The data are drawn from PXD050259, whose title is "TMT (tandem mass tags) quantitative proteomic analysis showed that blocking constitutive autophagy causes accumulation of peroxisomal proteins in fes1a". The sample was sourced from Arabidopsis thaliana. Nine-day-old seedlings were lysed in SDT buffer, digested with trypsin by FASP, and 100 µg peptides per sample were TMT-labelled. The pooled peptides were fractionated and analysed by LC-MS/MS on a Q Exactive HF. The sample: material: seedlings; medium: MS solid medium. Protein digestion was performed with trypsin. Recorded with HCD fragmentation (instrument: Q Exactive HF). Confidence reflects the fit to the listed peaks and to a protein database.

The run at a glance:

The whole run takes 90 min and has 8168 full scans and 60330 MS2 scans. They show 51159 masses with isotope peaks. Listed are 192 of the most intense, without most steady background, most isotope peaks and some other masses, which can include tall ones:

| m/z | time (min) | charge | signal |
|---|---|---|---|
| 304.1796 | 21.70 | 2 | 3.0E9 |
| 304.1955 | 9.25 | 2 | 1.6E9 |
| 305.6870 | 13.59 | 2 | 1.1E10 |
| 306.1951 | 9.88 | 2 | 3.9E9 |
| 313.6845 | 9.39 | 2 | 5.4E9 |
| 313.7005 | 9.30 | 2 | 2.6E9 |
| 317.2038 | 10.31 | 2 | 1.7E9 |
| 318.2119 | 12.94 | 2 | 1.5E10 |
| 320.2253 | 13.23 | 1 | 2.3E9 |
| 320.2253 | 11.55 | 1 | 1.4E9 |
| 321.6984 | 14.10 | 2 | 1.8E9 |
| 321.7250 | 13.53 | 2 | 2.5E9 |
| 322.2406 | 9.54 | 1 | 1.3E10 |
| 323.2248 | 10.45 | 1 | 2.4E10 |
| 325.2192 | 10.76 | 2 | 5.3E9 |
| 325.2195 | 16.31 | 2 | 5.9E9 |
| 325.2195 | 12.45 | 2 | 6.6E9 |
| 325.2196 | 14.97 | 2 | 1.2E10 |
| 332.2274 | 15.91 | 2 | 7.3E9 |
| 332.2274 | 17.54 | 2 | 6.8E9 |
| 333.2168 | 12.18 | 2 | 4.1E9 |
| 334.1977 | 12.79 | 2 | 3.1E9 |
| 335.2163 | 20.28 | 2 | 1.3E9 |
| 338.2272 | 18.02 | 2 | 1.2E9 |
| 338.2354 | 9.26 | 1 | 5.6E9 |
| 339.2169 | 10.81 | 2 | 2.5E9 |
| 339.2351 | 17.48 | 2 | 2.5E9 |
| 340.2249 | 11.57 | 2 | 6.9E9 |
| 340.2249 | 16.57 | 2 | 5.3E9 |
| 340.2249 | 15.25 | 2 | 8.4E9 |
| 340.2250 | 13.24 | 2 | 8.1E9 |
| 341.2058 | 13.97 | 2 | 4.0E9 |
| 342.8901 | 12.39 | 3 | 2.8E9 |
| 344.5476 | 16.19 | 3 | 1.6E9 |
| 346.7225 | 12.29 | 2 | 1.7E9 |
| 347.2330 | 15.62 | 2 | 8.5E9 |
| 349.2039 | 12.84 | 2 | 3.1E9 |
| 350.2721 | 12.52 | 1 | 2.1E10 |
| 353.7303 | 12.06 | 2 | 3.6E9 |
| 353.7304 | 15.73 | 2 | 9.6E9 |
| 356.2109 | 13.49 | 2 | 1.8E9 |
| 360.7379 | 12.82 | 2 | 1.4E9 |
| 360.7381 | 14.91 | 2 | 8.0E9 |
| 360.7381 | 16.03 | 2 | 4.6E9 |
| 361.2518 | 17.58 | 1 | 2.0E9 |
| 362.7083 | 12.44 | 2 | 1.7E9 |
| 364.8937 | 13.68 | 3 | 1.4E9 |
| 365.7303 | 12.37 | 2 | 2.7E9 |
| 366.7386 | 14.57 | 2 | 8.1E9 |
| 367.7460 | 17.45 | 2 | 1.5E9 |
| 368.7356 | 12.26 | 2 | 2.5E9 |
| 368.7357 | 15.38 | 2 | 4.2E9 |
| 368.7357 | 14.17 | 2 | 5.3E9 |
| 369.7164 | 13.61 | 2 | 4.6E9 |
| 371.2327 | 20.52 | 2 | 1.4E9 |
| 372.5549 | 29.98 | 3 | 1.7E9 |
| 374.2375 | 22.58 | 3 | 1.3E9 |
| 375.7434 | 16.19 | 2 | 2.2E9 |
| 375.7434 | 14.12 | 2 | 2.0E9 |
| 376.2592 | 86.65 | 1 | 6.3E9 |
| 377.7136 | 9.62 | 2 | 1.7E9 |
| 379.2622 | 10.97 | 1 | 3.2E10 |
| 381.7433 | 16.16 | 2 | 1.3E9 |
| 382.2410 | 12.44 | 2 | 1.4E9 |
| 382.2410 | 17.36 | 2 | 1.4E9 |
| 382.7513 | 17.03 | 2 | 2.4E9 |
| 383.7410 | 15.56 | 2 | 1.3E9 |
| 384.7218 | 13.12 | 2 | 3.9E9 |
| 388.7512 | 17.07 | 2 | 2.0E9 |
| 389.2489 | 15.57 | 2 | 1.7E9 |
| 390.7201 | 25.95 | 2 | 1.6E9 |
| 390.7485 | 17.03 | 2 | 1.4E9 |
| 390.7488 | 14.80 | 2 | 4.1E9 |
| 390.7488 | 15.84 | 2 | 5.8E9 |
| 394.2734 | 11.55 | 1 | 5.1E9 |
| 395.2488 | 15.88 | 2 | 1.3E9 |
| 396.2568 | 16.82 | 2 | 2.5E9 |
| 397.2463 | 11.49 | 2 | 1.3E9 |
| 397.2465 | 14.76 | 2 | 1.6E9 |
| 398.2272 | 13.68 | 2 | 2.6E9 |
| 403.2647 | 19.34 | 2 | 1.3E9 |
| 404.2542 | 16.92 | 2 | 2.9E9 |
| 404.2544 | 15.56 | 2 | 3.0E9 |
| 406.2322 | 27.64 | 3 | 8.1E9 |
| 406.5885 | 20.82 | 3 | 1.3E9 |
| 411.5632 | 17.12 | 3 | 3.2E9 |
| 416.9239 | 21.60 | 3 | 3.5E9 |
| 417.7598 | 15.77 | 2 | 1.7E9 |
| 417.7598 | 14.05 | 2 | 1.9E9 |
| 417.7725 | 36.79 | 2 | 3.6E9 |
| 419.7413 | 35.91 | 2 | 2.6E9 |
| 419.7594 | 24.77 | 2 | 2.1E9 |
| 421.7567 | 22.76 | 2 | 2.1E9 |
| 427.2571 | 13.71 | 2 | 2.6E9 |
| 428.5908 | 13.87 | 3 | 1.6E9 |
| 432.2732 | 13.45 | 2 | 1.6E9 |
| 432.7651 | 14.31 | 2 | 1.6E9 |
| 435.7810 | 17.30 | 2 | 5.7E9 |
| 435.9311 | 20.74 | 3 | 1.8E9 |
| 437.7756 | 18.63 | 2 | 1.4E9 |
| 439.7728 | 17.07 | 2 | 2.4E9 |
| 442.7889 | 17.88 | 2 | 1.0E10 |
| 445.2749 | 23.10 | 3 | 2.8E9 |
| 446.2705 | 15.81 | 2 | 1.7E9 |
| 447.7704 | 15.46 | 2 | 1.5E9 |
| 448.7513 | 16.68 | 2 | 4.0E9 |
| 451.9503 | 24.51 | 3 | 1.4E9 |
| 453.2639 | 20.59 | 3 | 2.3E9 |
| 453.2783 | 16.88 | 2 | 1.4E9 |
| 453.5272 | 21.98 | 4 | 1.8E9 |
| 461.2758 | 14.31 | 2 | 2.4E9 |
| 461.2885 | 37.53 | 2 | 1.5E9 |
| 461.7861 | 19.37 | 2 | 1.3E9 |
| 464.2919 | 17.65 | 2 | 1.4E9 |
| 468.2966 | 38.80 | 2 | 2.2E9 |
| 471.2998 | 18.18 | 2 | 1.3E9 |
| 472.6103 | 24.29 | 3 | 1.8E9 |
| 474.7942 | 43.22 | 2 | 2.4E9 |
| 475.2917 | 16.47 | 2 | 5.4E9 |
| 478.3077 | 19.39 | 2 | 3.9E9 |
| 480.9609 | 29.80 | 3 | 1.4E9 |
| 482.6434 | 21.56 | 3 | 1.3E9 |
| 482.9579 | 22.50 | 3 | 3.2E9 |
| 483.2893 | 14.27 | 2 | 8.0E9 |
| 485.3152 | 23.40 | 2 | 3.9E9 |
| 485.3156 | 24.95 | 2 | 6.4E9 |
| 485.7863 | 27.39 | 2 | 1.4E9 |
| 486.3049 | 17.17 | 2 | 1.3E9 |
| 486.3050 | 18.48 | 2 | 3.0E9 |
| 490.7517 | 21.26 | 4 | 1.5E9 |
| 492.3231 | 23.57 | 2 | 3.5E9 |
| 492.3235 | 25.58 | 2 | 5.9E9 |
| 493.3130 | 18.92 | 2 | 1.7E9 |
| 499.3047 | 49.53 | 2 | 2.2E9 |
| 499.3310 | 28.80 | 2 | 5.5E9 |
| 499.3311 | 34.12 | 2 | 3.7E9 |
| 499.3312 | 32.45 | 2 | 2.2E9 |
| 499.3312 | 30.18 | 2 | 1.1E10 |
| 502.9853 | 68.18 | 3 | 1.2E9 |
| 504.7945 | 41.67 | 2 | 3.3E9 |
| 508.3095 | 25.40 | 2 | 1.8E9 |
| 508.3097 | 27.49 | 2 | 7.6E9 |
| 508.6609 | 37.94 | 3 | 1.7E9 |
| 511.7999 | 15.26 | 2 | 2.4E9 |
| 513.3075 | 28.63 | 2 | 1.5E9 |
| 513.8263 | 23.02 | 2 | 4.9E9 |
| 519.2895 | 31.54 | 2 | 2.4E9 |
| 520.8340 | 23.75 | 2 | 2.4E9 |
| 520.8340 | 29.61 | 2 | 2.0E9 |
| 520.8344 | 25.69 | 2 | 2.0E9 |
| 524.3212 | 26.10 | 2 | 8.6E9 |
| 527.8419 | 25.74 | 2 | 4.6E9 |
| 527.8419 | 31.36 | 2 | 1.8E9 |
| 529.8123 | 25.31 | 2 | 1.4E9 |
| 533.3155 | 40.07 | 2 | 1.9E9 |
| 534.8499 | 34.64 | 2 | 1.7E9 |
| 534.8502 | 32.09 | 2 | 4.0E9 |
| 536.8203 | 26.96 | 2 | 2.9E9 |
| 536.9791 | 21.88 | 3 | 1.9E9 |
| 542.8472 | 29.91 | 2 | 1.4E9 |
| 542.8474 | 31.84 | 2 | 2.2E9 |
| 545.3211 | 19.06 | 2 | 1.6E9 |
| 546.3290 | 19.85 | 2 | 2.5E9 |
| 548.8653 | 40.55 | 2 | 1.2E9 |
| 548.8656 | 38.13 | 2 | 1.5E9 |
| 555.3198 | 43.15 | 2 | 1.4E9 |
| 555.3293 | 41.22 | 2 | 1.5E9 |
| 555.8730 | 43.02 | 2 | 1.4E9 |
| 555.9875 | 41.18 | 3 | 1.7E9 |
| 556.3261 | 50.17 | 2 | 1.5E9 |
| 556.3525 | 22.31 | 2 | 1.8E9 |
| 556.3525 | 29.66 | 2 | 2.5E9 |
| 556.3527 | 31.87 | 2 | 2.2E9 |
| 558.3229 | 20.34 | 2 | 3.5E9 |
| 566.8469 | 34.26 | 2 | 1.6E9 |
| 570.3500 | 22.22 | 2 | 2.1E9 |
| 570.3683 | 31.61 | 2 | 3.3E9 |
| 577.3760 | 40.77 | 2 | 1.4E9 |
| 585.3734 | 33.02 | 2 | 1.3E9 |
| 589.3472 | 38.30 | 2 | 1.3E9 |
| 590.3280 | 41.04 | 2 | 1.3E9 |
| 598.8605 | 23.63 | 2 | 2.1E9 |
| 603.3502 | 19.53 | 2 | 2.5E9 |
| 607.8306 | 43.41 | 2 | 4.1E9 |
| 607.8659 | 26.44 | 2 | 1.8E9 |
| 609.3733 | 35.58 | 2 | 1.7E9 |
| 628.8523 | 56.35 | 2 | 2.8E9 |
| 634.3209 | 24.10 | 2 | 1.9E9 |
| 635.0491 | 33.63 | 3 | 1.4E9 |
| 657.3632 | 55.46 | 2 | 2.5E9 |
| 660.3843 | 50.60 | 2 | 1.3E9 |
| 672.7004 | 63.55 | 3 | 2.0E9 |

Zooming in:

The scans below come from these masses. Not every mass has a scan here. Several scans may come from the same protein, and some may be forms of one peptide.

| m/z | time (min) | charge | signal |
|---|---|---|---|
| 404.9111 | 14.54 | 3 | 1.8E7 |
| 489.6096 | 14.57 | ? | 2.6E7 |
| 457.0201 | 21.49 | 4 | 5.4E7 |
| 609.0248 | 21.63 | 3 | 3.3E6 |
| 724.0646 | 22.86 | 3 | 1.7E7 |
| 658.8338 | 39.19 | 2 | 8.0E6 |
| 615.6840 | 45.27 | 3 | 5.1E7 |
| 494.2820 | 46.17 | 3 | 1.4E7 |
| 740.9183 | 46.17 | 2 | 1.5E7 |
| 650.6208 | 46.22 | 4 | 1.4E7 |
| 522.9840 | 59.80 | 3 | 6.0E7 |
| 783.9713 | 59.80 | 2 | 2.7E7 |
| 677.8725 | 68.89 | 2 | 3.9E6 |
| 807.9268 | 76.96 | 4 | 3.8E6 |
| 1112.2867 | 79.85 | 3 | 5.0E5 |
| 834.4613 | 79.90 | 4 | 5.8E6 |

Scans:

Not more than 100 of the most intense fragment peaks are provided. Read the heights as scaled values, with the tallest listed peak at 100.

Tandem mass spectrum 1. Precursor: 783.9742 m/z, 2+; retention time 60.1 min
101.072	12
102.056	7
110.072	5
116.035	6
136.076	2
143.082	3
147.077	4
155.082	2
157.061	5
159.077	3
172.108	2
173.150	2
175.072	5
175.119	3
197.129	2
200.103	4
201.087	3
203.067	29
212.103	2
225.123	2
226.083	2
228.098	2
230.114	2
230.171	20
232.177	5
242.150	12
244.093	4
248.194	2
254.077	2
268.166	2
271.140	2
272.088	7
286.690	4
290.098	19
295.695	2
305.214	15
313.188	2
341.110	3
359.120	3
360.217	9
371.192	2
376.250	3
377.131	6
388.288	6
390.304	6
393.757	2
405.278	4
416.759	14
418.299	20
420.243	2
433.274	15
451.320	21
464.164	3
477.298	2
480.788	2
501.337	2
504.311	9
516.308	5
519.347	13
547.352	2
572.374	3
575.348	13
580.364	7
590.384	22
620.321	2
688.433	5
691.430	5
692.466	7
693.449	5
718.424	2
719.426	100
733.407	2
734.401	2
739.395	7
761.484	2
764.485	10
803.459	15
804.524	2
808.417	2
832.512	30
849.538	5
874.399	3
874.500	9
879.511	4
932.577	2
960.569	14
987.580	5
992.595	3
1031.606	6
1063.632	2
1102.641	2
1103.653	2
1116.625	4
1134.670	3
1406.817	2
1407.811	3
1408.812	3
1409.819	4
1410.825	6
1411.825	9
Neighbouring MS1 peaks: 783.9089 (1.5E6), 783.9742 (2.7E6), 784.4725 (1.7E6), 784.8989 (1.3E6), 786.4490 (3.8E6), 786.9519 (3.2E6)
Peptide: [+304.2071]-QAALDALEK[+304.2071] (secure, 99%)
Source protein: Ribonuclease TUDOR 1 (TSN1, Q8VZG7) (or a close relative)
Assigned peaks:
* 101.07 = Imm-Q
* 102.06 = Imm-E
* 305.21 = whole tag
* 405.28 = a1
* 433.27 = b1
* 451.32 = y1
* 504.31 = b2
* 547.35 = a3
* 575.35 = b3
* 580.36 = y2
* 688.43 = b4
* 693.45 = y3
* 764.49 = y4
* 803.46 = b5
* 874.50 = b6
* 879.51 = y5
* 987.58 = b7
* 992.60 = y6
* 1063.63 = y7
* 1116.63 = b8
* 1134.67 = y8

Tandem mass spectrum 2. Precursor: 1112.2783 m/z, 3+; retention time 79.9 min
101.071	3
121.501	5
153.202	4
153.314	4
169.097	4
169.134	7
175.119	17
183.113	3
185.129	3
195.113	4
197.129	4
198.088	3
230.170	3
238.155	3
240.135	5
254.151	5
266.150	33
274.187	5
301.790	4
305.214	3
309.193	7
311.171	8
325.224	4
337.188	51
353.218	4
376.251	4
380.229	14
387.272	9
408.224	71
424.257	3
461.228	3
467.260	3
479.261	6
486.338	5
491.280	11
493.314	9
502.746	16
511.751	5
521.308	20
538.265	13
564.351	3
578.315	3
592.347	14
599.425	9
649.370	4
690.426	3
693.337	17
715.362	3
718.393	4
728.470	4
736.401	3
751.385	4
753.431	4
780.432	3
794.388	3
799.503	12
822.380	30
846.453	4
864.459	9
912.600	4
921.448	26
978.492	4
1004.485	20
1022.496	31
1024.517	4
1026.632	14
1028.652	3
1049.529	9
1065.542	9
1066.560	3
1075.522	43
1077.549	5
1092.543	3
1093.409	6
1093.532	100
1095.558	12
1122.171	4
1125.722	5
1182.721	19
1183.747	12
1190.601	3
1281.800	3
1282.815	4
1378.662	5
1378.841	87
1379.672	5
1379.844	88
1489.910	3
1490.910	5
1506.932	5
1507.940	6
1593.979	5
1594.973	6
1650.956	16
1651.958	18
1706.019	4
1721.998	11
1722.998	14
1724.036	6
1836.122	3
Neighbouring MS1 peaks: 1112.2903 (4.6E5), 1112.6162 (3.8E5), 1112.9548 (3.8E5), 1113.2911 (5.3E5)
Peptide: [+304.2071]-ADSDEVTAPPAAAIAGSQPVGVNIAELVLVR (secure, 99%)
Source protein: Ribonuclease TUDOR 1 (TSN1, Q8VZG7)
Assigned peaks:
* 101.07 = Imm-Q
* 169.10 = int(AP)
* 169.13 = int(PV-CO)
* 175.12 = y1
* 185.13 = int(AI)
* 195.11 = int(PP)
* 197.13 = int(PV)
* 240.14 = int(PAA)
* 254.15 = int(PVG)
* 266.15 = int(APP)
* 274.19 = y2
* 305.21 = whole tag
* 311.17 = int(PAAA)
* 337.19 = int(APPA)
* 353.22 = int(PVGV)
* 376.25 = b1
* 387.27 = y3
* 408.22 = int(PPAAA)
* 424.26 = int(PAAAI)
* 467.26 = int(PVGVN)
* 486.34 = y4
* 491.28 = b2
* 521.31 = int(PPAAAI)
* 578.32 = b3
* 599.43 = y5
* 693.34 = b4
* 728.47 = y6
* 794.39 = a5
* 799.50 = y7
* 822.38 = b5
* 921.45 = b6
* 1004.49 = b7-H2O
* 1022.50 = b7
* 1026.63 = y9
* 1065.54 = a8
* 1075.52 = b8-H2O
* 1093.53 = b8
* 1182.72 = y11
* 1281.80 = y12
* 1378.84 = y13
* 1379.84 = y13 M+1
* 1650.96 = y16
* 1651.96 = y16 M+1
* 1722.00 = y17
* 1723.00 = y17 M+1

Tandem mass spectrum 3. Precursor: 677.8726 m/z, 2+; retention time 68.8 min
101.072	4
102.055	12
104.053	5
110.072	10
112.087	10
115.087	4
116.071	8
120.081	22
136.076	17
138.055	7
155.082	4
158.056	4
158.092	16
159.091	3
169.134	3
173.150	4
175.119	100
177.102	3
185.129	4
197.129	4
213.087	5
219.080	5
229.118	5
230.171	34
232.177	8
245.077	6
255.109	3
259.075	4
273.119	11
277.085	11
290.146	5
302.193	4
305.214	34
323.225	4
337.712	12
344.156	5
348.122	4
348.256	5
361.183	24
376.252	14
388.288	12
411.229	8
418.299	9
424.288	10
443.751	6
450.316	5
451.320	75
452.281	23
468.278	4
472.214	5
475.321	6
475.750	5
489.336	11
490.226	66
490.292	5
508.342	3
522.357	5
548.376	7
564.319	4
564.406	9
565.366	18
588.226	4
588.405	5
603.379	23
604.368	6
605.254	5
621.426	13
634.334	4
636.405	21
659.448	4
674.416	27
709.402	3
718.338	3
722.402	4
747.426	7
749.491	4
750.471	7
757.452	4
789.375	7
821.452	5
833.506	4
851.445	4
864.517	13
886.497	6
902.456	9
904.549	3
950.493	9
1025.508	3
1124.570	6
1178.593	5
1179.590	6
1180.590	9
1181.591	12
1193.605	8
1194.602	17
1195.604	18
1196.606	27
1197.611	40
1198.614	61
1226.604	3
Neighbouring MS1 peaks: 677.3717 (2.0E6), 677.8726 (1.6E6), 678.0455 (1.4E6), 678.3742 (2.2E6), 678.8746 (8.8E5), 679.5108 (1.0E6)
Peptide: [+304.2071]-FLALDEADR via the M+1 peak (secure, 99%)
Source protein: DEAD-box ATP-dependent RNA helicase 11 (RH11, Q8LA13) (or a close relative)
Assigned peaks:
* 102.06 = Imm-E
* 112.09 = Imm-R-NH3
* 120.08 = Imm-F
* 158.09 = y1-NH3
* 175.12 = y1
* 273.12 = y2-NH3
* 290.15 = y2
* 305.21 = whole tag
* 344.16 = y3-NH3
* 361.18 = y3
* 424.29 = a1
* 452.28 = b1
* 472.21 = y4-H2O
* 490.23 = y4
* 565.37 = b2
* 588.23 = y5-NH3
* 605.25 = y5
* 636.41 = b3
* 718.34 = y6
* 749.49 = b4
* 789.38 = y7
* 864.52 = b5
* 902.46 = y8

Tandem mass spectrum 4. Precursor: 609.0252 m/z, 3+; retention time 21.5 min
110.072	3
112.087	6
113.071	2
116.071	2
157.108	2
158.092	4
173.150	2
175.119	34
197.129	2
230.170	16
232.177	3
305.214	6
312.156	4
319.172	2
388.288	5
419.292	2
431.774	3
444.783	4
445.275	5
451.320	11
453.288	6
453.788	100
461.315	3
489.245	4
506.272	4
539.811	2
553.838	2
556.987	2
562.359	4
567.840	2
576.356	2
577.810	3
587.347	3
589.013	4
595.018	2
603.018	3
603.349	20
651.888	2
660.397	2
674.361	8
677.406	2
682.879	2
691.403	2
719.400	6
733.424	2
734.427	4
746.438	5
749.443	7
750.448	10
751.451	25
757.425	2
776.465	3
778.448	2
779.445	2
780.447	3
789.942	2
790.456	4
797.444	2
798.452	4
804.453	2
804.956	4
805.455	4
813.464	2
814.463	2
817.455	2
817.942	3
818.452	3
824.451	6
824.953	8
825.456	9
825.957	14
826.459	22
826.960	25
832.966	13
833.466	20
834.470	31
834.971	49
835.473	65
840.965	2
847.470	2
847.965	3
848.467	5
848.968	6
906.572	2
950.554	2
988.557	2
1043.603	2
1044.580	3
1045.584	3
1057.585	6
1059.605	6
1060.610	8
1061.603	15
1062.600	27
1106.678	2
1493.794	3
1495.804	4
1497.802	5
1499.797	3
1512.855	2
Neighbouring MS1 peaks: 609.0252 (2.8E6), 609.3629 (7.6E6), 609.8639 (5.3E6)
Peptide: [+304.2071]-REEK[+304.2071]PAPYAR (probable, 90%)
Source protein: Ribonuclease TUDOR 1 (TSN1, Q8VZG7) (or a close relative)
Assigned peaks:
* 112.09 = Imm-R-NH3
* 157.11 = y1-H2O
* 158.09 = y1-NH3
* 175.12 = y1
* 305.21 = whole tag
* 461.32 = b1
* 489.25 = y4-NH3
* 506.27 = y4
* 553.84 = y7++
* 562.36 = a2
* 567.84 = b4-NH3++
* 576.36 = b4++
* 603.02 = precursor-H2O+++
* 603.35 = precursor-NH3+++
* 651.89 = b6-NH3++
* 660.40 = b6++
* 674.36 = y6
* 682.88 = y9++
* 691.40 = a3
* 719.40 = b3
* 790.46 = b8++
* 817.46 = b9-NH3++

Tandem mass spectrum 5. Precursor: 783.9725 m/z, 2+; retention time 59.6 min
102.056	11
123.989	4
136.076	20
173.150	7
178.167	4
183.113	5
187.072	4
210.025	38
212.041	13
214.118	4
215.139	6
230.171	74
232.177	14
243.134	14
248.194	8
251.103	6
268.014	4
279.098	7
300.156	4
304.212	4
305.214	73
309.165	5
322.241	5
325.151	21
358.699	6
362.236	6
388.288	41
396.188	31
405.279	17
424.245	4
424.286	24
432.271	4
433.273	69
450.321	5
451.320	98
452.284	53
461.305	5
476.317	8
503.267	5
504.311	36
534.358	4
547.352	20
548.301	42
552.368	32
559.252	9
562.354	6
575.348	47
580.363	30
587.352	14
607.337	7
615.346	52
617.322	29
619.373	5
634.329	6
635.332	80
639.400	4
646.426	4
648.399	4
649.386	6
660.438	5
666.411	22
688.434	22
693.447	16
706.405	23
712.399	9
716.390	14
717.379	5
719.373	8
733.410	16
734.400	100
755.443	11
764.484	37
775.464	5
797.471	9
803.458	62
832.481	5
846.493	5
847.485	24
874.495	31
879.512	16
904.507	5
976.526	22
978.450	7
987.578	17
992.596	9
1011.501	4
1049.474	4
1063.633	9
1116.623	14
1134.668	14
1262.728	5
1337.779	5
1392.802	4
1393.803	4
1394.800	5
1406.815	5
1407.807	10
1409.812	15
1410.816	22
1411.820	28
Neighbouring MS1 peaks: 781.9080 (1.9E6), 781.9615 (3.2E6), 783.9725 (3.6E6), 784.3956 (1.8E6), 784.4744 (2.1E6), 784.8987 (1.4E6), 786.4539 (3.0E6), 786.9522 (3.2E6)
The same precursor as scan 1. Recurring here: that scan's y1, y2, y3, y4, y5, y6, y7 and y8.
Peptide: [+304.2071]-QAALDALEK[+304.2071] (secure, 99%)
Source protein: Ribonuclease TUDOR 1 (TSN1, Q8VZG7) (or a close relative)
Assigned peaks:
* 102.06 = Imm-E
* 300.16 = int(ALD)
* 305.21 = whole tag
* 405.28 = a1
* 433.27 = b1
* 451.32 = y1
* 476.32 = a2
* 504.31 = b2
* 547.35 = a3
* 562.35 = y2-H2O
* 575.35 = b3
* 580.36 = y2
* 660.44 = a4
* 688.43 = b4
* 693.45 = y3
* 764.48 = y4
* 775.46 = precursor-NH3++
* 803.46 = b5
* 874.50 = b6
* 879.51 = y5
* 987.58 = b7
* 992.60 = y6
* 1063.63 = y7
* 1116.62 = b8
* 1134.67 = y8

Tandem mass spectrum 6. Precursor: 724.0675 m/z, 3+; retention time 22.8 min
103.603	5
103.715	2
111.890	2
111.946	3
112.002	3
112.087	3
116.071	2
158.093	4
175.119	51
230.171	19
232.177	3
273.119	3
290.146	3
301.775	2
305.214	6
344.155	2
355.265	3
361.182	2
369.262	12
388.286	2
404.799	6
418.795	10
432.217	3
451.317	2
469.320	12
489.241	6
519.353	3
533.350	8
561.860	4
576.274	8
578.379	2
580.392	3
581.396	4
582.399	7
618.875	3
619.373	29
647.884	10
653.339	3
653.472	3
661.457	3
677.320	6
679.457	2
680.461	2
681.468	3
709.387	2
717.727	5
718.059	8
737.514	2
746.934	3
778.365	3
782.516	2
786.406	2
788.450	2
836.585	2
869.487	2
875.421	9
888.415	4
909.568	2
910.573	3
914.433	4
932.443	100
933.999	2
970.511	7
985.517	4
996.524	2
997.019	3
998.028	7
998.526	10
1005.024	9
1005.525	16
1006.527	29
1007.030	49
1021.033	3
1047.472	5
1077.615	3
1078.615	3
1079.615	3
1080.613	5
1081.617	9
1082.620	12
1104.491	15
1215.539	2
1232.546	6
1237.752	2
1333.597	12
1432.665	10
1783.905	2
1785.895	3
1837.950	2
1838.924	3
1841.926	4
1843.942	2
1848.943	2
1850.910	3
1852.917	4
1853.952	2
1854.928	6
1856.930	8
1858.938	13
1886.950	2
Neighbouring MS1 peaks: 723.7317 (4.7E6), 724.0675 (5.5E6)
Peptide: [+304.2071]-K[+304.2071]VTQGDGPTTSGAADR via the M+1 peak (secure, 99%)
Source protein: Ribonuclease TUDOR 1 (TSN1, Q8VZG7)
Assigned peaks:
* 112.09 = Imm-R-NH3
* 158.09 = y1-NH3
* 175.12 = y1
* 273.12 = y2-NH3
* 290.15 = y2
* 305.21 = whole tag
* 344.16 = y3-NH3
* 361.18 = y3
* 369.26 = b1++
* 418.80 = b2++
* 432.22 = y4
* 469.32 = b3++
* 489.24 = y5
* 533.35 = b4++
* 561.86 = b5++
* 576.27 = y6
* 619.37 = b6++
* 647.88 = b7++
* 677.32 = y7
* 717.73 = precursor-H2O+++
* 718.06 = precursor-NH3+++
* 737.51 = b1
* 746.93 = b9++
* 778.37 = y8
* 788.45 = b10-H2O++
* 836.59 = b2
* 869.49 = b12++
* 875.42 = y9
* 914.43 = y10-H2O
* 932.44 = y10
* 998.03 = b15++
* 998.53 = b15++ M+1
* 1047.47 = y11
* 1104.49 = y12
* 1232.55 = y13
* 1333.60 = y14
* 1432.67 = y15

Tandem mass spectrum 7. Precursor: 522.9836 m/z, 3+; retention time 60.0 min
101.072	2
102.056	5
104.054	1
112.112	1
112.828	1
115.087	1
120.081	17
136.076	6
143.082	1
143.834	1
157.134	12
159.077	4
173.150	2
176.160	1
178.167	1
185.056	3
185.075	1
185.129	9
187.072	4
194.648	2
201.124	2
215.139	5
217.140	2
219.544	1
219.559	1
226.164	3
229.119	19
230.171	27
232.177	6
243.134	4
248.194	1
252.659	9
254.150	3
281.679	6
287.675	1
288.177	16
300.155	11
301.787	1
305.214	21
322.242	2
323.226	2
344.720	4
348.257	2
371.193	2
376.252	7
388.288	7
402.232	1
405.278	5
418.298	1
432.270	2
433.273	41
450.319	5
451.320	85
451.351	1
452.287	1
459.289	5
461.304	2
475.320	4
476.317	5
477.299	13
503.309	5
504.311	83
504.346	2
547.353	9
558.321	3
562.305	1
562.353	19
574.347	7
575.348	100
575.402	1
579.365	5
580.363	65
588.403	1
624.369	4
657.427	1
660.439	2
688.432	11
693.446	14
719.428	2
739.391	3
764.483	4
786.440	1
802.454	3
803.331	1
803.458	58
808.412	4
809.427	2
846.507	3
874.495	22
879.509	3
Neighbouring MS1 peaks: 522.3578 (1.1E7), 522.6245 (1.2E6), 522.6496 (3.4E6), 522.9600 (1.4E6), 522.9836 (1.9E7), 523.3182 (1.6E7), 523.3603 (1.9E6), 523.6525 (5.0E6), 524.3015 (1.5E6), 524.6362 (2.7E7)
Same neutral mass as scan 5, in a different charge state and at about the same time. Shared peaks include that scan's b4, b5, b6, y1, y2, y3, y4 and y5.
Peptide: [+304.2071]-QAALDALEK[+304.2071] (secure, 99%)
Source protein: Ribonuclease TUDOR 1 (TSN1, Q8VZG7) (or a close relative)
Assigned peaks:
* 101.07 = Imm-Q
* 102.06 = Imm-E
* 115.09 = int(AA-CO)
* 143.08 = int(AA)
* 157.13 = int(AL-CO)
* 159.08 = int(DA-CO)
* 185.13 = int(AL)
* 187.07 = int(DA)
* 201.12 = int(LD-CO)
* 215.14 = int(LE-CO)
* 226.16 = y1++
* 229.12 = int(LD)
* 243.13 = int(LE)
* 281.68 = y2-H2O++
* 300.16 = int(ALD)
* 305.21 = whole tag
* 371.19 = int(AALD)
* 405.28 = a1
* 433.27 = b1
* 451.32 = y1
* 476.32 = a2
* 504.31 = b2
* 547.35 = a3
* 558.32 = b3-NH3
* 562.35 = y2-H2O
* 575.35 = b3
* 580.36 = y2
* 660.44 = a4
* 688.43 = b4
* 693.45 = y3
* 764.48 = y4
* 803.46 = b5
* 846.51 = a6
* 874.50 = b6
* 879.51 = y5

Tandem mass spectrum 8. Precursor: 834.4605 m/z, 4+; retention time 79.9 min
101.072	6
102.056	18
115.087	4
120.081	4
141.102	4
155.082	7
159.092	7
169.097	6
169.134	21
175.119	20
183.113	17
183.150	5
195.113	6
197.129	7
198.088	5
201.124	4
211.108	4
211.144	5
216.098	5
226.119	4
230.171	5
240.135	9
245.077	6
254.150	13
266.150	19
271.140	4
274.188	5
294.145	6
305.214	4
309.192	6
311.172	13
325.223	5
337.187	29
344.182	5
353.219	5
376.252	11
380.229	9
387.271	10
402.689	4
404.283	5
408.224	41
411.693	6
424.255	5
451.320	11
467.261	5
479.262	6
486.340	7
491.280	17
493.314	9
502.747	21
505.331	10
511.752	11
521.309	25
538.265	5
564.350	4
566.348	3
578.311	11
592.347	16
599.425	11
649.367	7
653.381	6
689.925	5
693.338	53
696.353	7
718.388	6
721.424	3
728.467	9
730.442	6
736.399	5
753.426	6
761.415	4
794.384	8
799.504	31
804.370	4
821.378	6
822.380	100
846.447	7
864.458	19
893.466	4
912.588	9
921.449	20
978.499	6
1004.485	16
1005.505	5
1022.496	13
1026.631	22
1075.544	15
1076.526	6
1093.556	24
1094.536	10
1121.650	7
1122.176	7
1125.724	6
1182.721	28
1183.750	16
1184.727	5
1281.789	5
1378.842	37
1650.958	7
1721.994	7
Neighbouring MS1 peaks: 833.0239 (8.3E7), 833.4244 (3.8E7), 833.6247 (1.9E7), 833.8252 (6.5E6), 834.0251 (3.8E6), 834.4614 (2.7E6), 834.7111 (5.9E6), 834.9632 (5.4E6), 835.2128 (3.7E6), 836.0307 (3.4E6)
Same neutral mass as scan 2, at another charge and at about the same time. Shared peaks include that scan's y6, y7, y9, y11, y12, y13, y16 and y17.
Peptide: [+304.2071]-ADSDEVTAPPAAAIAGSQPVGVNIAELVLVR (secure, 99%)
Source protein: Ribonuclease TUDOR 1 (TSN1, Q8VZG7)
Assigned peaks:
* 101.07 = Imm-Q
* 102.06 = Imm-E
* 141.10 = int(AP-CO)
* 169.10 = int(AP)
* 169.13 = int(PV-CO)
* 175.12 = y1
* 183.11 = int(VT-H2O)
* 195.11 = int(PP)
* 197.13 = int(PV)
* 198.09 = int(SQ-H2O)
* 201.12 = int(VT)
* 216.10 = int(SQ)
* 226.12 = int(QP)
* 240.14 = int(PAA)
* 245.08 = int(DE)
* 254.15 = int(PVG)
* 266.15 = int(APP)
* 271.14 = int(GVN)
* 274.19 = y2
* 305.21 = whole tag
* 311.17 = int(PAAA)
* 337.19 = int(APPA)
* 353.22 = int(PVGV)
* 376.25 = b1
* 387.27 = y3
* 408.22 = int(PPAAA)
* 424.26 = int(PAAAI)
* 467.26 = int(PVGVN)
* 486.34 = y4
* 491.28 = b2
* 521.31 = int(PPAAAI)
* 578.31 = b3
* 599.43 = y5
* 689.93 = y13++
* 693.34 = b4
* 728.47 = y6
* 794.38 = a5
* 799.50 = y7
* 804.37 = b5-H2O
* 822.38 = b5
* 912.59 = y8
* 921.45 = b6
* 1004.49 = b7-H2O
* 1022.50 = b7
* 1026.63 = y9
* 1121.65 = y23++
* 1182.72 = y11
* 1281.79 = y12
* 1378.84 = y13
* 1650.96 = y16
* 1721.99 = y17

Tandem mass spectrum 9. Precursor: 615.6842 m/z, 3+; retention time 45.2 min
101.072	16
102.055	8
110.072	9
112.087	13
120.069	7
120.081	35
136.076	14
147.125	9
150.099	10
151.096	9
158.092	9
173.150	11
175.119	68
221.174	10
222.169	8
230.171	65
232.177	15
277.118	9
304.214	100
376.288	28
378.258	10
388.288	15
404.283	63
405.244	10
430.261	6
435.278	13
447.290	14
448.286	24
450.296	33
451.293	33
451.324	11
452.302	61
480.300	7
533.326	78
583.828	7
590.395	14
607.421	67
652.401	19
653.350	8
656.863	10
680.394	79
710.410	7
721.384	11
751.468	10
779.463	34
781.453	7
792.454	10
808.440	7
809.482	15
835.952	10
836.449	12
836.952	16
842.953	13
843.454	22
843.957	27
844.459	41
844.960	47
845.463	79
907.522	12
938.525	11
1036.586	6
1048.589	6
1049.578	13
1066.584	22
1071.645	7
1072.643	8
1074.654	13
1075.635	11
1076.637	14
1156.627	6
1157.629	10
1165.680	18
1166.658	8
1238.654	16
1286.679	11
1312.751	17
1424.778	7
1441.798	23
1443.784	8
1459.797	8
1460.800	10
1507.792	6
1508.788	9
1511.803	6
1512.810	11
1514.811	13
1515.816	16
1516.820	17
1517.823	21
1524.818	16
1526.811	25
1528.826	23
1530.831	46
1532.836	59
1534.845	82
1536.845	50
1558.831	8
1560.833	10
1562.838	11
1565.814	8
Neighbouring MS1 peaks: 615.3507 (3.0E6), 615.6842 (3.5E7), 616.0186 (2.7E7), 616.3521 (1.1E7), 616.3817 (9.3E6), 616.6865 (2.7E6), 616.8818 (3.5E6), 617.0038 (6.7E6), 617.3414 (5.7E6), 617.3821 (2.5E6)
Peptide: [+304.2071]-VEFVQESDK[+304.2071]R (secure, 99%)
Source protein: DEAD-box ATP-dependent RNA helicase 11 (RH11, Q8LA13)
Assigned peaks:
* 101.07 = Imm-Q
* 102.06 = Imm-E
* 112.09 = Imm-R-NH3
* 120.08 = Imm-F
* 158.09 = y1-NH3
* 175.12 = y1
* 304.21 = y2++
* 376.29 = a1
* 404.28 = b1
* 405.24 = y4++
* 533.33 = b2
* 590.40 = y2-NH3
* 607.42 = y2
* 652.40 = a3
* 656.86 = y8++
* 680.39 = b3
* 721.38 = y9++
* 751.47 = a4
* 779.46 = b4
* 792.45 = y4-NH3
* 809.48 = y4
* 907.52 = b5
* 938.53 = y5
* 1066.58 = y6

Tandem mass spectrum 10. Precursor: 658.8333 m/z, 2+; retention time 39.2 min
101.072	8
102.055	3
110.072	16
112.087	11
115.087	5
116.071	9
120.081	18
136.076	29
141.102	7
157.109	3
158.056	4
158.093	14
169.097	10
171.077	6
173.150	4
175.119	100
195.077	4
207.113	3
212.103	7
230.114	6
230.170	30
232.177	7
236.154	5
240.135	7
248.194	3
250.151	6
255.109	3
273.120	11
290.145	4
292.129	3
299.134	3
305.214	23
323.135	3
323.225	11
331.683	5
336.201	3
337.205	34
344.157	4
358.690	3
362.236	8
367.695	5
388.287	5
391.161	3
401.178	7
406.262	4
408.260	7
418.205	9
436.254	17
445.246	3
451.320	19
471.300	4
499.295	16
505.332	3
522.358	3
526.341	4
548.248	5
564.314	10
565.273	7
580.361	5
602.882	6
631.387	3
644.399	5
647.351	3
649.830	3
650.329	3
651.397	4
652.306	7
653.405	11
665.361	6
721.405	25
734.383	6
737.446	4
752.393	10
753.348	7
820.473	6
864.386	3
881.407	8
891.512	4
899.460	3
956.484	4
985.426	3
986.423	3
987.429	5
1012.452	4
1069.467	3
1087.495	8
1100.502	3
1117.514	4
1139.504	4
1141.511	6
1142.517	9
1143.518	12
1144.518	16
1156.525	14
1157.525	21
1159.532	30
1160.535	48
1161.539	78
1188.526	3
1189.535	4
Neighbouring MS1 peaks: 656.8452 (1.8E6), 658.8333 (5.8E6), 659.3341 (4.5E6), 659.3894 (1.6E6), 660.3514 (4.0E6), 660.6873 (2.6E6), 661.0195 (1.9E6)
Peptide: [+304.2071]-MQTSFGADR (secure, 99%)
Source protein: Ribonuclease TUDOR 1 (TSN1, Q8VZG7)
Assigned peaks:
* 101.07 = Imm-Q
* 112.09 = Imm-R-NH3
* 120.08 = Imm-F
* 157.11 = y1-H2O
* 158.09 = y1-NH3
* 175.12 = y1
* 273.12 = y2-NH3
* 290.15 = y2
* 292.13 = int(SFG)
* 305.21 = whole tag
* 344.16 = y3-NH3
* 391.16 = int(FGAD)
* 401.18 = y4-NH3
* 408.26 = a1
* 418.21 = y4
* 436.25 = b1
* 548.25 = y5-NH3
* 564.31 = b2
* 565.27 = y5
* 647.35 = b3-H2O
* 649.83 = precursor-H2O++
* 650.33 = precursor-H2O++ M+1
* 652.31 = y6
* 665.36 = b3
* 734.38 = b4-H2O
* 752.39 = b4
* 753.35 = y7
* 864.39 = y8-NH3
* 881.41 = y8
* 899.46 = b5
* 956.48 = b6

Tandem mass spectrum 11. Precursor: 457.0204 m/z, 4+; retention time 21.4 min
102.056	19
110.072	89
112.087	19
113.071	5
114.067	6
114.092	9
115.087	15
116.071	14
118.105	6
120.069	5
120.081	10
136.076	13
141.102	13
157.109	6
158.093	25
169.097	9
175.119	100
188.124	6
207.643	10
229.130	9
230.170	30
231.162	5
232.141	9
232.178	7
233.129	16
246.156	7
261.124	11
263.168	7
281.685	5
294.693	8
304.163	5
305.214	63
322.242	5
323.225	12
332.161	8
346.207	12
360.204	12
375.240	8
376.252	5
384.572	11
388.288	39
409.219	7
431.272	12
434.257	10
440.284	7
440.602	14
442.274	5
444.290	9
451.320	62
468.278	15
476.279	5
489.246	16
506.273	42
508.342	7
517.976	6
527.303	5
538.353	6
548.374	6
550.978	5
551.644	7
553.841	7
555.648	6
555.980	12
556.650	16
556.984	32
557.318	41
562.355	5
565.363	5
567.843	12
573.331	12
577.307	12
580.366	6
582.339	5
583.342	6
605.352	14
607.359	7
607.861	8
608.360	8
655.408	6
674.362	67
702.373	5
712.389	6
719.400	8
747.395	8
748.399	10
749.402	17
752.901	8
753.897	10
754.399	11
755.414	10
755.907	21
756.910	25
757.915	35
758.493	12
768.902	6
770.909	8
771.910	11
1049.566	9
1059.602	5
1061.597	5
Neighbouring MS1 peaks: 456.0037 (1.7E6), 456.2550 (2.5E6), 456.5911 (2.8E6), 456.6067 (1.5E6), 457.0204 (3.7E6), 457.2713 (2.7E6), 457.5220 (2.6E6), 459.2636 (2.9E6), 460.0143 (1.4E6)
The same neutral mass as scan 4, in a different charge state and at about the same time. Shared peaks include scan 4's b3, y1, y4, y6 and y7++.
Peptide: [+304.2071]-REEK[+304.2071]PAPYAR (secure, 99%)
Source protein: Ribonuclease TUDOR 1 (TSN1, Q8VZG7) (or a close relative)
Assigned peaks:
* 102.06 = Imm-E
* 112.09 = Imm-R-NH3
* 136.08 = Imm-Y
* 157.11 = y1-H2O
* 158.09 = y1-NH3
* 175.12 = y1
* 229.13 = y2-NH3
* 231.16 = b1++
* 246.16 = y2
* 305.21 = whole tag
* 332.16 = int(APY)
* 360.20 = b3++
* 384.57 = b4+++
* 409.22 = y3
* 440.60 = b6+++
* 489.25 = y4-NH3
* 506.27 = y4
* 527.30 = b8+++
* 553.84 = y7++
* 567.84 = b4-NH3++
* 573.33 = b2-NH3
* 577.31 = y5
* 674.36 = y6
* 702.37 = b3-NH3
* 719.40 = b3

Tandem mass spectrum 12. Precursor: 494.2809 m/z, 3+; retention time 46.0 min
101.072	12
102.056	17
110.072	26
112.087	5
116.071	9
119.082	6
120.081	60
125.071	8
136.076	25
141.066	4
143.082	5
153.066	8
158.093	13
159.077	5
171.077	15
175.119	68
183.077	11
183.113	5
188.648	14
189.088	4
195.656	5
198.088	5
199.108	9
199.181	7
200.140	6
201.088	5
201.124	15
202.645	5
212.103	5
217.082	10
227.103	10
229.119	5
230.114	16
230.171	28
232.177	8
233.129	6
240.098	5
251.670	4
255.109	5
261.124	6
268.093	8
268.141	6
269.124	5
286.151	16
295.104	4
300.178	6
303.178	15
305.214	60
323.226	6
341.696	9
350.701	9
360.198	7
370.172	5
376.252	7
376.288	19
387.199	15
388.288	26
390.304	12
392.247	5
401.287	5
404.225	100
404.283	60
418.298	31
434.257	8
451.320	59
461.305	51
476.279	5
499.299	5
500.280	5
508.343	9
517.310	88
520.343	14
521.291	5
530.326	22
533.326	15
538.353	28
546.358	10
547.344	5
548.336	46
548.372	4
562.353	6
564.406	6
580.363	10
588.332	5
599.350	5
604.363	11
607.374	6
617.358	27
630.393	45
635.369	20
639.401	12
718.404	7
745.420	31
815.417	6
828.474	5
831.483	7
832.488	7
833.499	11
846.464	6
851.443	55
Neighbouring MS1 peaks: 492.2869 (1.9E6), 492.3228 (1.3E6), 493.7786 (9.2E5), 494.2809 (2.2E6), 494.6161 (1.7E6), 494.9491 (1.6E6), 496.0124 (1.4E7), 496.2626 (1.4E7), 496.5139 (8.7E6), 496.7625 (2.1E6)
Peptide: [+304.2071]-VGSSTDLITQR (secure, 99%)
Source protein: DEAD-box ATP-dependent RNA helicase 11 (RH11, Q8LA13)
Assigned peaks:
* 101.07 = Imm-Q
* 112.09 = Imm-R-NH3
* 158.09 = y1-NH3
* 171.08 = int(ST-H2O)
* 175.12 = y1
* 189.09 = int(ST)
* 201.12 = int(DL-CO)
* 212.10 = int(TQ-H2O)
* 217.08 = int(TD)
* 229.12 = int(DL)
* 230.11 = int(TQ)
* 286.15 = y2-NH3
* 303.18 = y2
* 305.21 = whole tag
* 376.29 = a1
* 387.20 = y3-NH3
* 404.23 = y3
* 404.28 = b1
* 461.31 = b2
* 499.30 = y4-H2O
* 500.28 = y4-NH3
* 517.31 = y4
* 520.34 = a3
* 530.33 = b3-H2O
* 548.34 = b3
* 607.37 = a4
* 617.36 = b4-H2O
* 630.39 = y5
* 635.37 = b4
* 718.40 = b5-H2O
* 745.42 = y6
* 846.46 = y7
* 851.44 = b6

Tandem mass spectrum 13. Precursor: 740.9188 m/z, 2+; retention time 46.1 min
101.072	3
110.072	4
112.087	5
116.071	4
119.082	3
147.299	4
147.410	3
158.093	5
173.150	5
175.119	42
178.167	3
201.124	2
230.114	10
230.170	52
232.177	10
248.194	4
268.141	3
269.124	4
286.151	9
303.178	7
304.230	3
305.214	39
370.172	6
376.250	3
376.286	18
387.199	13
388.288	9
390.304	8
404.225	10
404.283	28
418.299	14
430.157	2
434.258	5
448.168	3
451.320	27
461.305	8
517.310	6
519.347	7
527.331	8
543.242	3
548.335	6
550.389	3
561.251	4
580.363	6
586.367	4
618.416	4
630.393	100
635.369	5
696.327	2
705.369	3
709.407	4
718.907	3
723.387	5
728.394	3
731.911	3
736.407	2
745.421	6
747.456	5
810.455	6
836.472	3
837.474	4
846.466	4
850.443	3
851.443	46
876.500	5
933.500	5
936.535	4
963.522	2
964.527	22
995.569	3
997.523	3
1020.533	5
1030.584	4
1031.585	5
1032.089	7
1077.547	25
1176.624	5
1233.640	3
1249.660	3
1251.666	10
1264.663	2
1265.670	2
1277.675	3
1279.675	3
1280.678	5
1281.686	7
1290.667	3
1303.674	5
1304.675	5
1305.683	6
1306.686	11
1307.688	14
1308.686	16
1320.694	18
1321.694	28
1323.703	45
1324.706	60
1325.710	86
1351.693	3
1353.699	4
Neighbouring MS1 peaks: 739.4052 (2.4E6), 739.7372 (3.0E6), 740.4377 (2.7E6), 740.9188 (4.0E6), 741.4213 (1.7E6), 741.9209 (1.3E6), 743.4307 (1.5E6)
Same neutral mass as scan 12, in a different charge state and at about the same time. The peaks in common include scan 12's b6, y1, y2, y3, y4, y5, y6 and y7.
Peptide: [+304.2071]-VGSSTDLITQR (secure, 99%)
Source protein: DEAD-box ATP-dependent RNA helicase 11 (RH11, Q8LA13)
Assigned peaks:
* 101.07 = Imm-Q
* 112.09 = Imm-R-NH3
* 158.09 = y1-NH3
* 175.12 = y1
* 286.15 = y2-NH3
* 303.18 = y2
* 305.21 = whole tag
* 376.29 = a1
* 387.20 = y3-NH3
* 404.23 = y3
* 404.28 = b1
* 461.31 = b2
* 517.31 = y4
* 548.34 = b3
* 630.39 = y5
* 635.37 = b4
* 728.39 = y6-NH3
* 731.91 = precursor-H2O++
* 745.42 = y6
* 846.47 = y7
* 851.44 = b6
* 933.50 = y8
* 936.54 = a7
* 964.53 = b7
* 1020.53 = y9
* 1077.55 = y10

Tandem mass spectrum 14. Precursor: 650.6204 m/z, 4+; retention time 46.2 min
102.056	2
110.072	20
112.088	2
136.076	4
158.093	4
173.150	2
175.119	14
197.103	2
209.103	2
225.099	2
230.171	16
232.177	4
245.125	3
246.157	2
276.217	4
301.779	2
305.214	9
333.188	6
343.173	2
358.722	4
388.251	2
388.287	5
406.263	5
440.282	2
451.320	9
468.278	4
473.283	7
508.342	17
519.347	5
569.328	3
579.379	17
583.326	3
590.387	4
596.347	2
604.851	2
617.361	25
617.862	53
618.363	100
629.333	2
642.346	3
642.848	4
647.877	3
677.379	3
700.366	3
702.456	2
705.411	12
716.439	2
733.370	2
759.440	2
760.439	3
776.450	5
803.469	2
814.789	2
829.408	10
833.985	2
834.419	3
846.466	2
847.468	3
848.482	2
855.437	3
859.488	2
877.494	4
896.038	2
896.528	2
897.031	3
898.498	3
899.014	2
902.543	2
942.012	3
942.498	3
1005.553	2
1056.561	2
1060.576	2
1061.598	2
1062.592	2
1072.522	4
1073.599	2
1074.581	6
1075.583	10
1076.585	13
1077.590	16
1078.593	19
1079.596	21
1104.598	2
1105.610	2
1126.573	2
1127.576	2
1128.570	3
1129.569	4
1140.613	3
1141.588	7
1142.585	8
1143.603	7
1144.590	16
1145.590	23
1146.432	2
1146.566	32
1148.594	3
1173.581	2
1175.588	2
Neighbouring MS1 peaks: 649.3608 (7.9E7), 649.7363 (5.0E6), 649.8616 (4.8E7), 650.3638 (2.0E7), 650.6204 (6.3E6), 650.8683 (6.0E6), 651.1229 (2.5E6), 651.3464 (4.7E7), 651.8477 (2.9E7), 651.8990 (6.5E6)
Peptide: [+304.2071]-TIADATIEK[+304.2071]DESHAGK[+304.2071] via the M+1 peak (secure, 99%)
Source protein: Protein XAP5 CIRCADIAN TIMEKEEPER (XCT, Q8H110)
Assigned peaks:
* 102.06 = Imm-E
* 110.07 = Imm-H
* 305.21 = whole tag
* 358.72 = y4++
* 406.26 = b1
* 451.32 = y1
* 508.34 = y2
* 519.35 = b2
* 579.38 = y3
* 590.39 = b3
* 705.41 = b4
* 716.44 = y4
* 776.45 = b5
* 803.47 = y5
* 833.99 = b10++
* 859.49 = b6-H2O
* 877.49 = b6
* 898.50 = b11++
* 942.01 = b12++
* 1074.58 = b15++

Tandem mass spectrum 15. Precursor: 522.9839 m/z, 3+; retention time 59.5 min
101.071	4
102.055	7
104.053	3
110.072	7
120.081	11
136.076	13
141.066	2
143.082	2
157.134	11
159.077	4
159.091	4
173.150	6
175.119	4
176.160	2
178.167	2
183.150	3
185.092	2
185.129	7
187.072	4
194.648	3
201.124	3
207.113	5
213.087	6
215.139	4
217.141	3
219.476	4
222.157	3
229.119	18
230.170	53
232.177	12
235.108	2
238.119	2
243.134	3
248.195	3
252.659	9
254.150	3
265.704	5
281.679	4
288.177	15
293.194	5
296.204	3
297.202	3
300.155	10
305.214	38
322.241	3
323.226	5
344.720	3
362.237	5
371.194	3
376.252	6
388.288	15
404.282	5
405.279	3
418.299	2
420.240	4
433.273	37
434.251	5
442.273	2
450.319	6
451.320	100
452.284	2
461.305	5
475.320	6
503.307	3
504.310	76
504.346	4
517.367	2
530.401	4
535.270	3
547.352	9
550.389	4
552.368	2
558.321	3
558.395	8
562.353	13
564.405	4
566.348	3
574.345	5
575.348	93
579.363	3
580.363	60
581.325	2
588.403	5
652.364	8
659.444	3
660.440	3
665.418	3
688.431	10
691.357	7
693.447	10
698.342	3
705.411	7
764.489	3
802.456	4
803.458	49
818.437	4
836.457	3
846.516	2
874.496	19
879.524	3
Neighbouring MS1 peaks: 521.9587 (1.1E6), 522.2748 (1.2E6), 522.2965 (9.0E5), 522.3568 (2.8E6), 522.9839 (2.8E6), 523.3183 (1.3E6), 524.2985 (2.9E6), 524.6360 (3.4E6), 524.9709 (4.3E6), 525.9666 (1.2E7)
The same neutral mass as scan 5, at another charge and at about the same time. The peaks in common include that scan's b3, b4, b5, b6, y1, y2, y3 and y4.
Peptide: [+304.2071]-QAALDALEK[+304.2071] (secure, 99%)
Source protein: Ribonuclease TUDOR 1 (TSN1, Q8VZG7) (or a close relative)
Assigned peaks:
* 101.07 = Imm-Q
* 102.06 = Imm-E
* 143.08 = int(AA)
* 157.13 = int(AL-CO)
* 159.08 = int(DA-CO)
* 185.13 = int(AL)
* 187.07 = int(DA)
* 201.12 = int(LD-CO)
* 215.14 = int(LE-CO)
* 229.12 = int(LD)
* 243.13 = int(LE)
* 281.68 = y2-H2O++
* 300.16 = int(ALD)
* 305.21 = whole tag
* 371.19 = int(AALD)
* 405.28 = a1
* 433.27 = b1
* 451.32 = y1
* 504.31 = b2
* 547.35 = a3
* 558.32 = b3-NH3
* 562.35 = y2-H2O
* 575.35 = b3
* 580.36 = y2
* 660.44 = a4
* 688.43 = b4
* 693.45 = y3
* 764.49 = y4
* 803.46 = b5
* 874.50 = b6

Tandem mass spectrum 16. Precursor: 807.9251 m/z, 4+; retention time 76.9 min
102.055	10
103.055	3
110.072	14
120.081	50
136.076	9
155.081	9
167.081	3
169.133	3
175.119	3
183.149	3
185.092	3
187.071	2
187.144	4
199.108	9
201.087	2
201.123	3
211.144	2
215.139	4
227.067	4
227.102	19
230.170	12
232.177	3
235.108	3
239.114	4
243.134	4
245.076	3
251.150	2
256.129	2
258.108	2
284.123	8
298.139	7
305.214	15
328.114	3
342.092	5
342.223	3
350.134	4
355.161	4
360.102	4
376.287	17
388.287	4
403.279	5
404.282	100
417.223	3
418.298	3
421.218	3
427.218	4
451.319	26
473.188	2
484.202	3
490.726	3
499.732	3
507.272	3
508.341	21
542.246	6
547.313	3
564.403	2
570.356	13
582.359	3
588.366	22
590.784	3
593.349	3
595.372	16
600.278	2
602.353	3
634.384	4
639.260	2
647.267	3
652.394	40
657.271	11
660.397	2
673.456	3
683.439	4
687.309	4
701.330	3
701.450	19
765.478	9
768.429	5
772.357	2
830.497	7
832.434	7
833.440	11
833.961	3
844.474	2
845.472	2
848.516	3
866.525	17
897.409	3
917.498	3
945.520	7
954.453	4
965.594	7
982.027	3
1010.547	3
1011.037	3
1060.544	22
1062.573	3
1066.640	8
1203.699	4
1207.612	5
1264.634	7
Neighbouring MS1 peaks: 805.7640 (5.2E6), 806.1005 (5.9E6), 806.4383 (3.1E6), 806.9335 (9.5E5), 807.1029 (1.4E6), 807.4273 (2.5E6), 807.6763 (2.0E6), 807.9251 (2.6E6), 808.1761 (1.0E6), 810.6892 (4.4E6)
Peptide: [+304.2071]-VPSLEDDFGPEAGEYLHTVTLGSGK[+304.2071] via the M+2 peak (secure, 99%)
Source protein: Ribonuclease TUDOR 1 (TSN1, Q8VZG7)
Assigned peaks:
* 102.06 = Imm-E
* 110.07 = Imm-H
* 120.08 = Imm-F
* 136.08 = Imm-Y
* 155.08 = int(GP)
* 167.08 = int(PS-H2O)
* 185.09 = int(PS)
* 187.07 = int(GE)
* 187.14 = int(TL-CO)
* 199.11 = int(PE-CO)
* 201.09 = int(EA)
* 201.12 = int(SL)
* 215.14 = int(TL)
* 227.07 = int(ED-H2O)
* 227.10 = int(PE)
* 239.11 = int(HT)
* 243.13 = int(LE)
* 245.08 = int(ED)
* 251.15 = int(LH)
* 258.11 = int(EAG)
* 284.12 = int(GPE)
* 298.14 = int(PEA)
* 305.21 = whole tag
* 342.09 = int(EDD-H2O)
* 350.13 = int(GEY)
* 355.16 = int(GPEA)
* 360.10 = int(EDD)
* 376.29 = a1
* 404.28 = b1
* 427.22 = int(PSLE)
* 451.32 = y1
* 473.19 = int(LEDD)
* 484.20 = int(PEAGE)
* 508.34 = y2
* 542.25 = int(PSLED)
* 570.36 = b3-H2O
* 588.37 = b3
* 593.35 = y9-H2O++
* 595.37 = y3
* 602.35 = y9++
* 634.38 = y4-H2O
* 647.27 = int(PEAGEY)
* 652.39 = y4
* 657.27 = int(PSLEDD)
* 673.46 = a4
* 683.44 = b4-H2O
* 701.45 = b4
* 765.48 = y5
* 830.50 = b5
* 848.52 = y6-H2O
* 866.53 = y6
* 945.52 = b6
* 965.59 = y7
* 982.03 = y16++
* 1060.54 = b7
* 1066.64 = y8
* 1203.70 = y9
* 1207.61 = b8
* 1264.63 = b9

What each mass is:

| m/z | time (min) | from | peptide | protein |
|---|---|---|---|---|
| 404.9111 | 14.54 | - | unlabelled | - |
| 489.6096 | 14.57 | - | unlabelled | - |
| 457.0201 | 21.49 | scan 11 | [+304.2071]-REEK[+304.2071]PAPYAR | TSN1 (or a close relative) |
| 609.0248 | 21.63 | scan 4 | [+304.2071]-REEK[+304.2071]PAPYAR | TSN1 (or a close relative) |
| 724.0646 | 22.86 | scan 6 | [+304.2071]-K[+304.2071]VTQGDGPTTSGAADR via the M+1 peak | TSN1 |
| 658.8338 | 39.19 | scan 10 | [+304.2071]-MQTSFGADR | TSN1 |
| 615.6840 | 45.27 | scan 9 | [+304.2071]-VEFVQESDK[+304.2071]R | RH11 |
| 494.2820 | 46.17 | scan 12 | [+304.2071]-VGSSTDLITQR | RH11 |
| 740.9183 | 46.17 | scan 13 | [+304.2071]-VGSSTDLITQR | RH11 |
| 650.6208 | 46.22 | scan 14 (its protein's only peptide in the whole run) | [+304.2071]-TIADATIEK[+304.2071]DESHAGK[+304.2071] via the M+1 peak | XCT (rests on one peptide) |
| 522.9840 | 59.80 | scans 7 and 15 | [+304.2071]-QAALDALEK[+304.2071] | TSN1 (or a close relative) |
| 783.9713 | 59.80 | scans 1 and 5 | [+304.2071]-QAALDALEK[+304.2071] | TSN1 (or a close relative) |
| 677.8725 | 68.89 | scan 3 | [+304.2071]-FLALDEADR via the M+1 peak | RH11 (or a close relative) |
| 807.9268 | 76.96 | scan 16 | [+304.2071]-VPSLEDDFGPEAGEYLHTVTLGSGK[+304.2071] via the M+2 peak | TSN1 |
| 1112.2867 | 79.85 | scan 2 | [+304.2071]-ADSDEVTAPPAAAIAGSQPVGVNIAELVLVR | TSN1 |
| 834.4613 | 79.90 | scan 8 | [+304.2071]-ADSDEVTAPPAAAIAGSQPVGVNIAELVLVR | TSN1 |

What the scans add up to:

- Scans 1, 2, 4, 5, 6, 7, 8, 10, 11, 15 and 16: 6 peptides of Ribonuclease TUDOR 1 (TSN1, Q8VZG7). These scans cover residues 426-435, 459-474, 489-519, 682-690, 861-885 and 947-955 of its 991 residues. 2 of the peptides could also come from a close relative.
- Scans 3, 9, 12 and 13: 3 peptides of DEAD-box ATP-dependent RNA helicase 11 (RH11, Q8LA13). These scans cover residues 306-314 and 371-391 of its 612 residues. 1 of the peptides could also come from a close relative.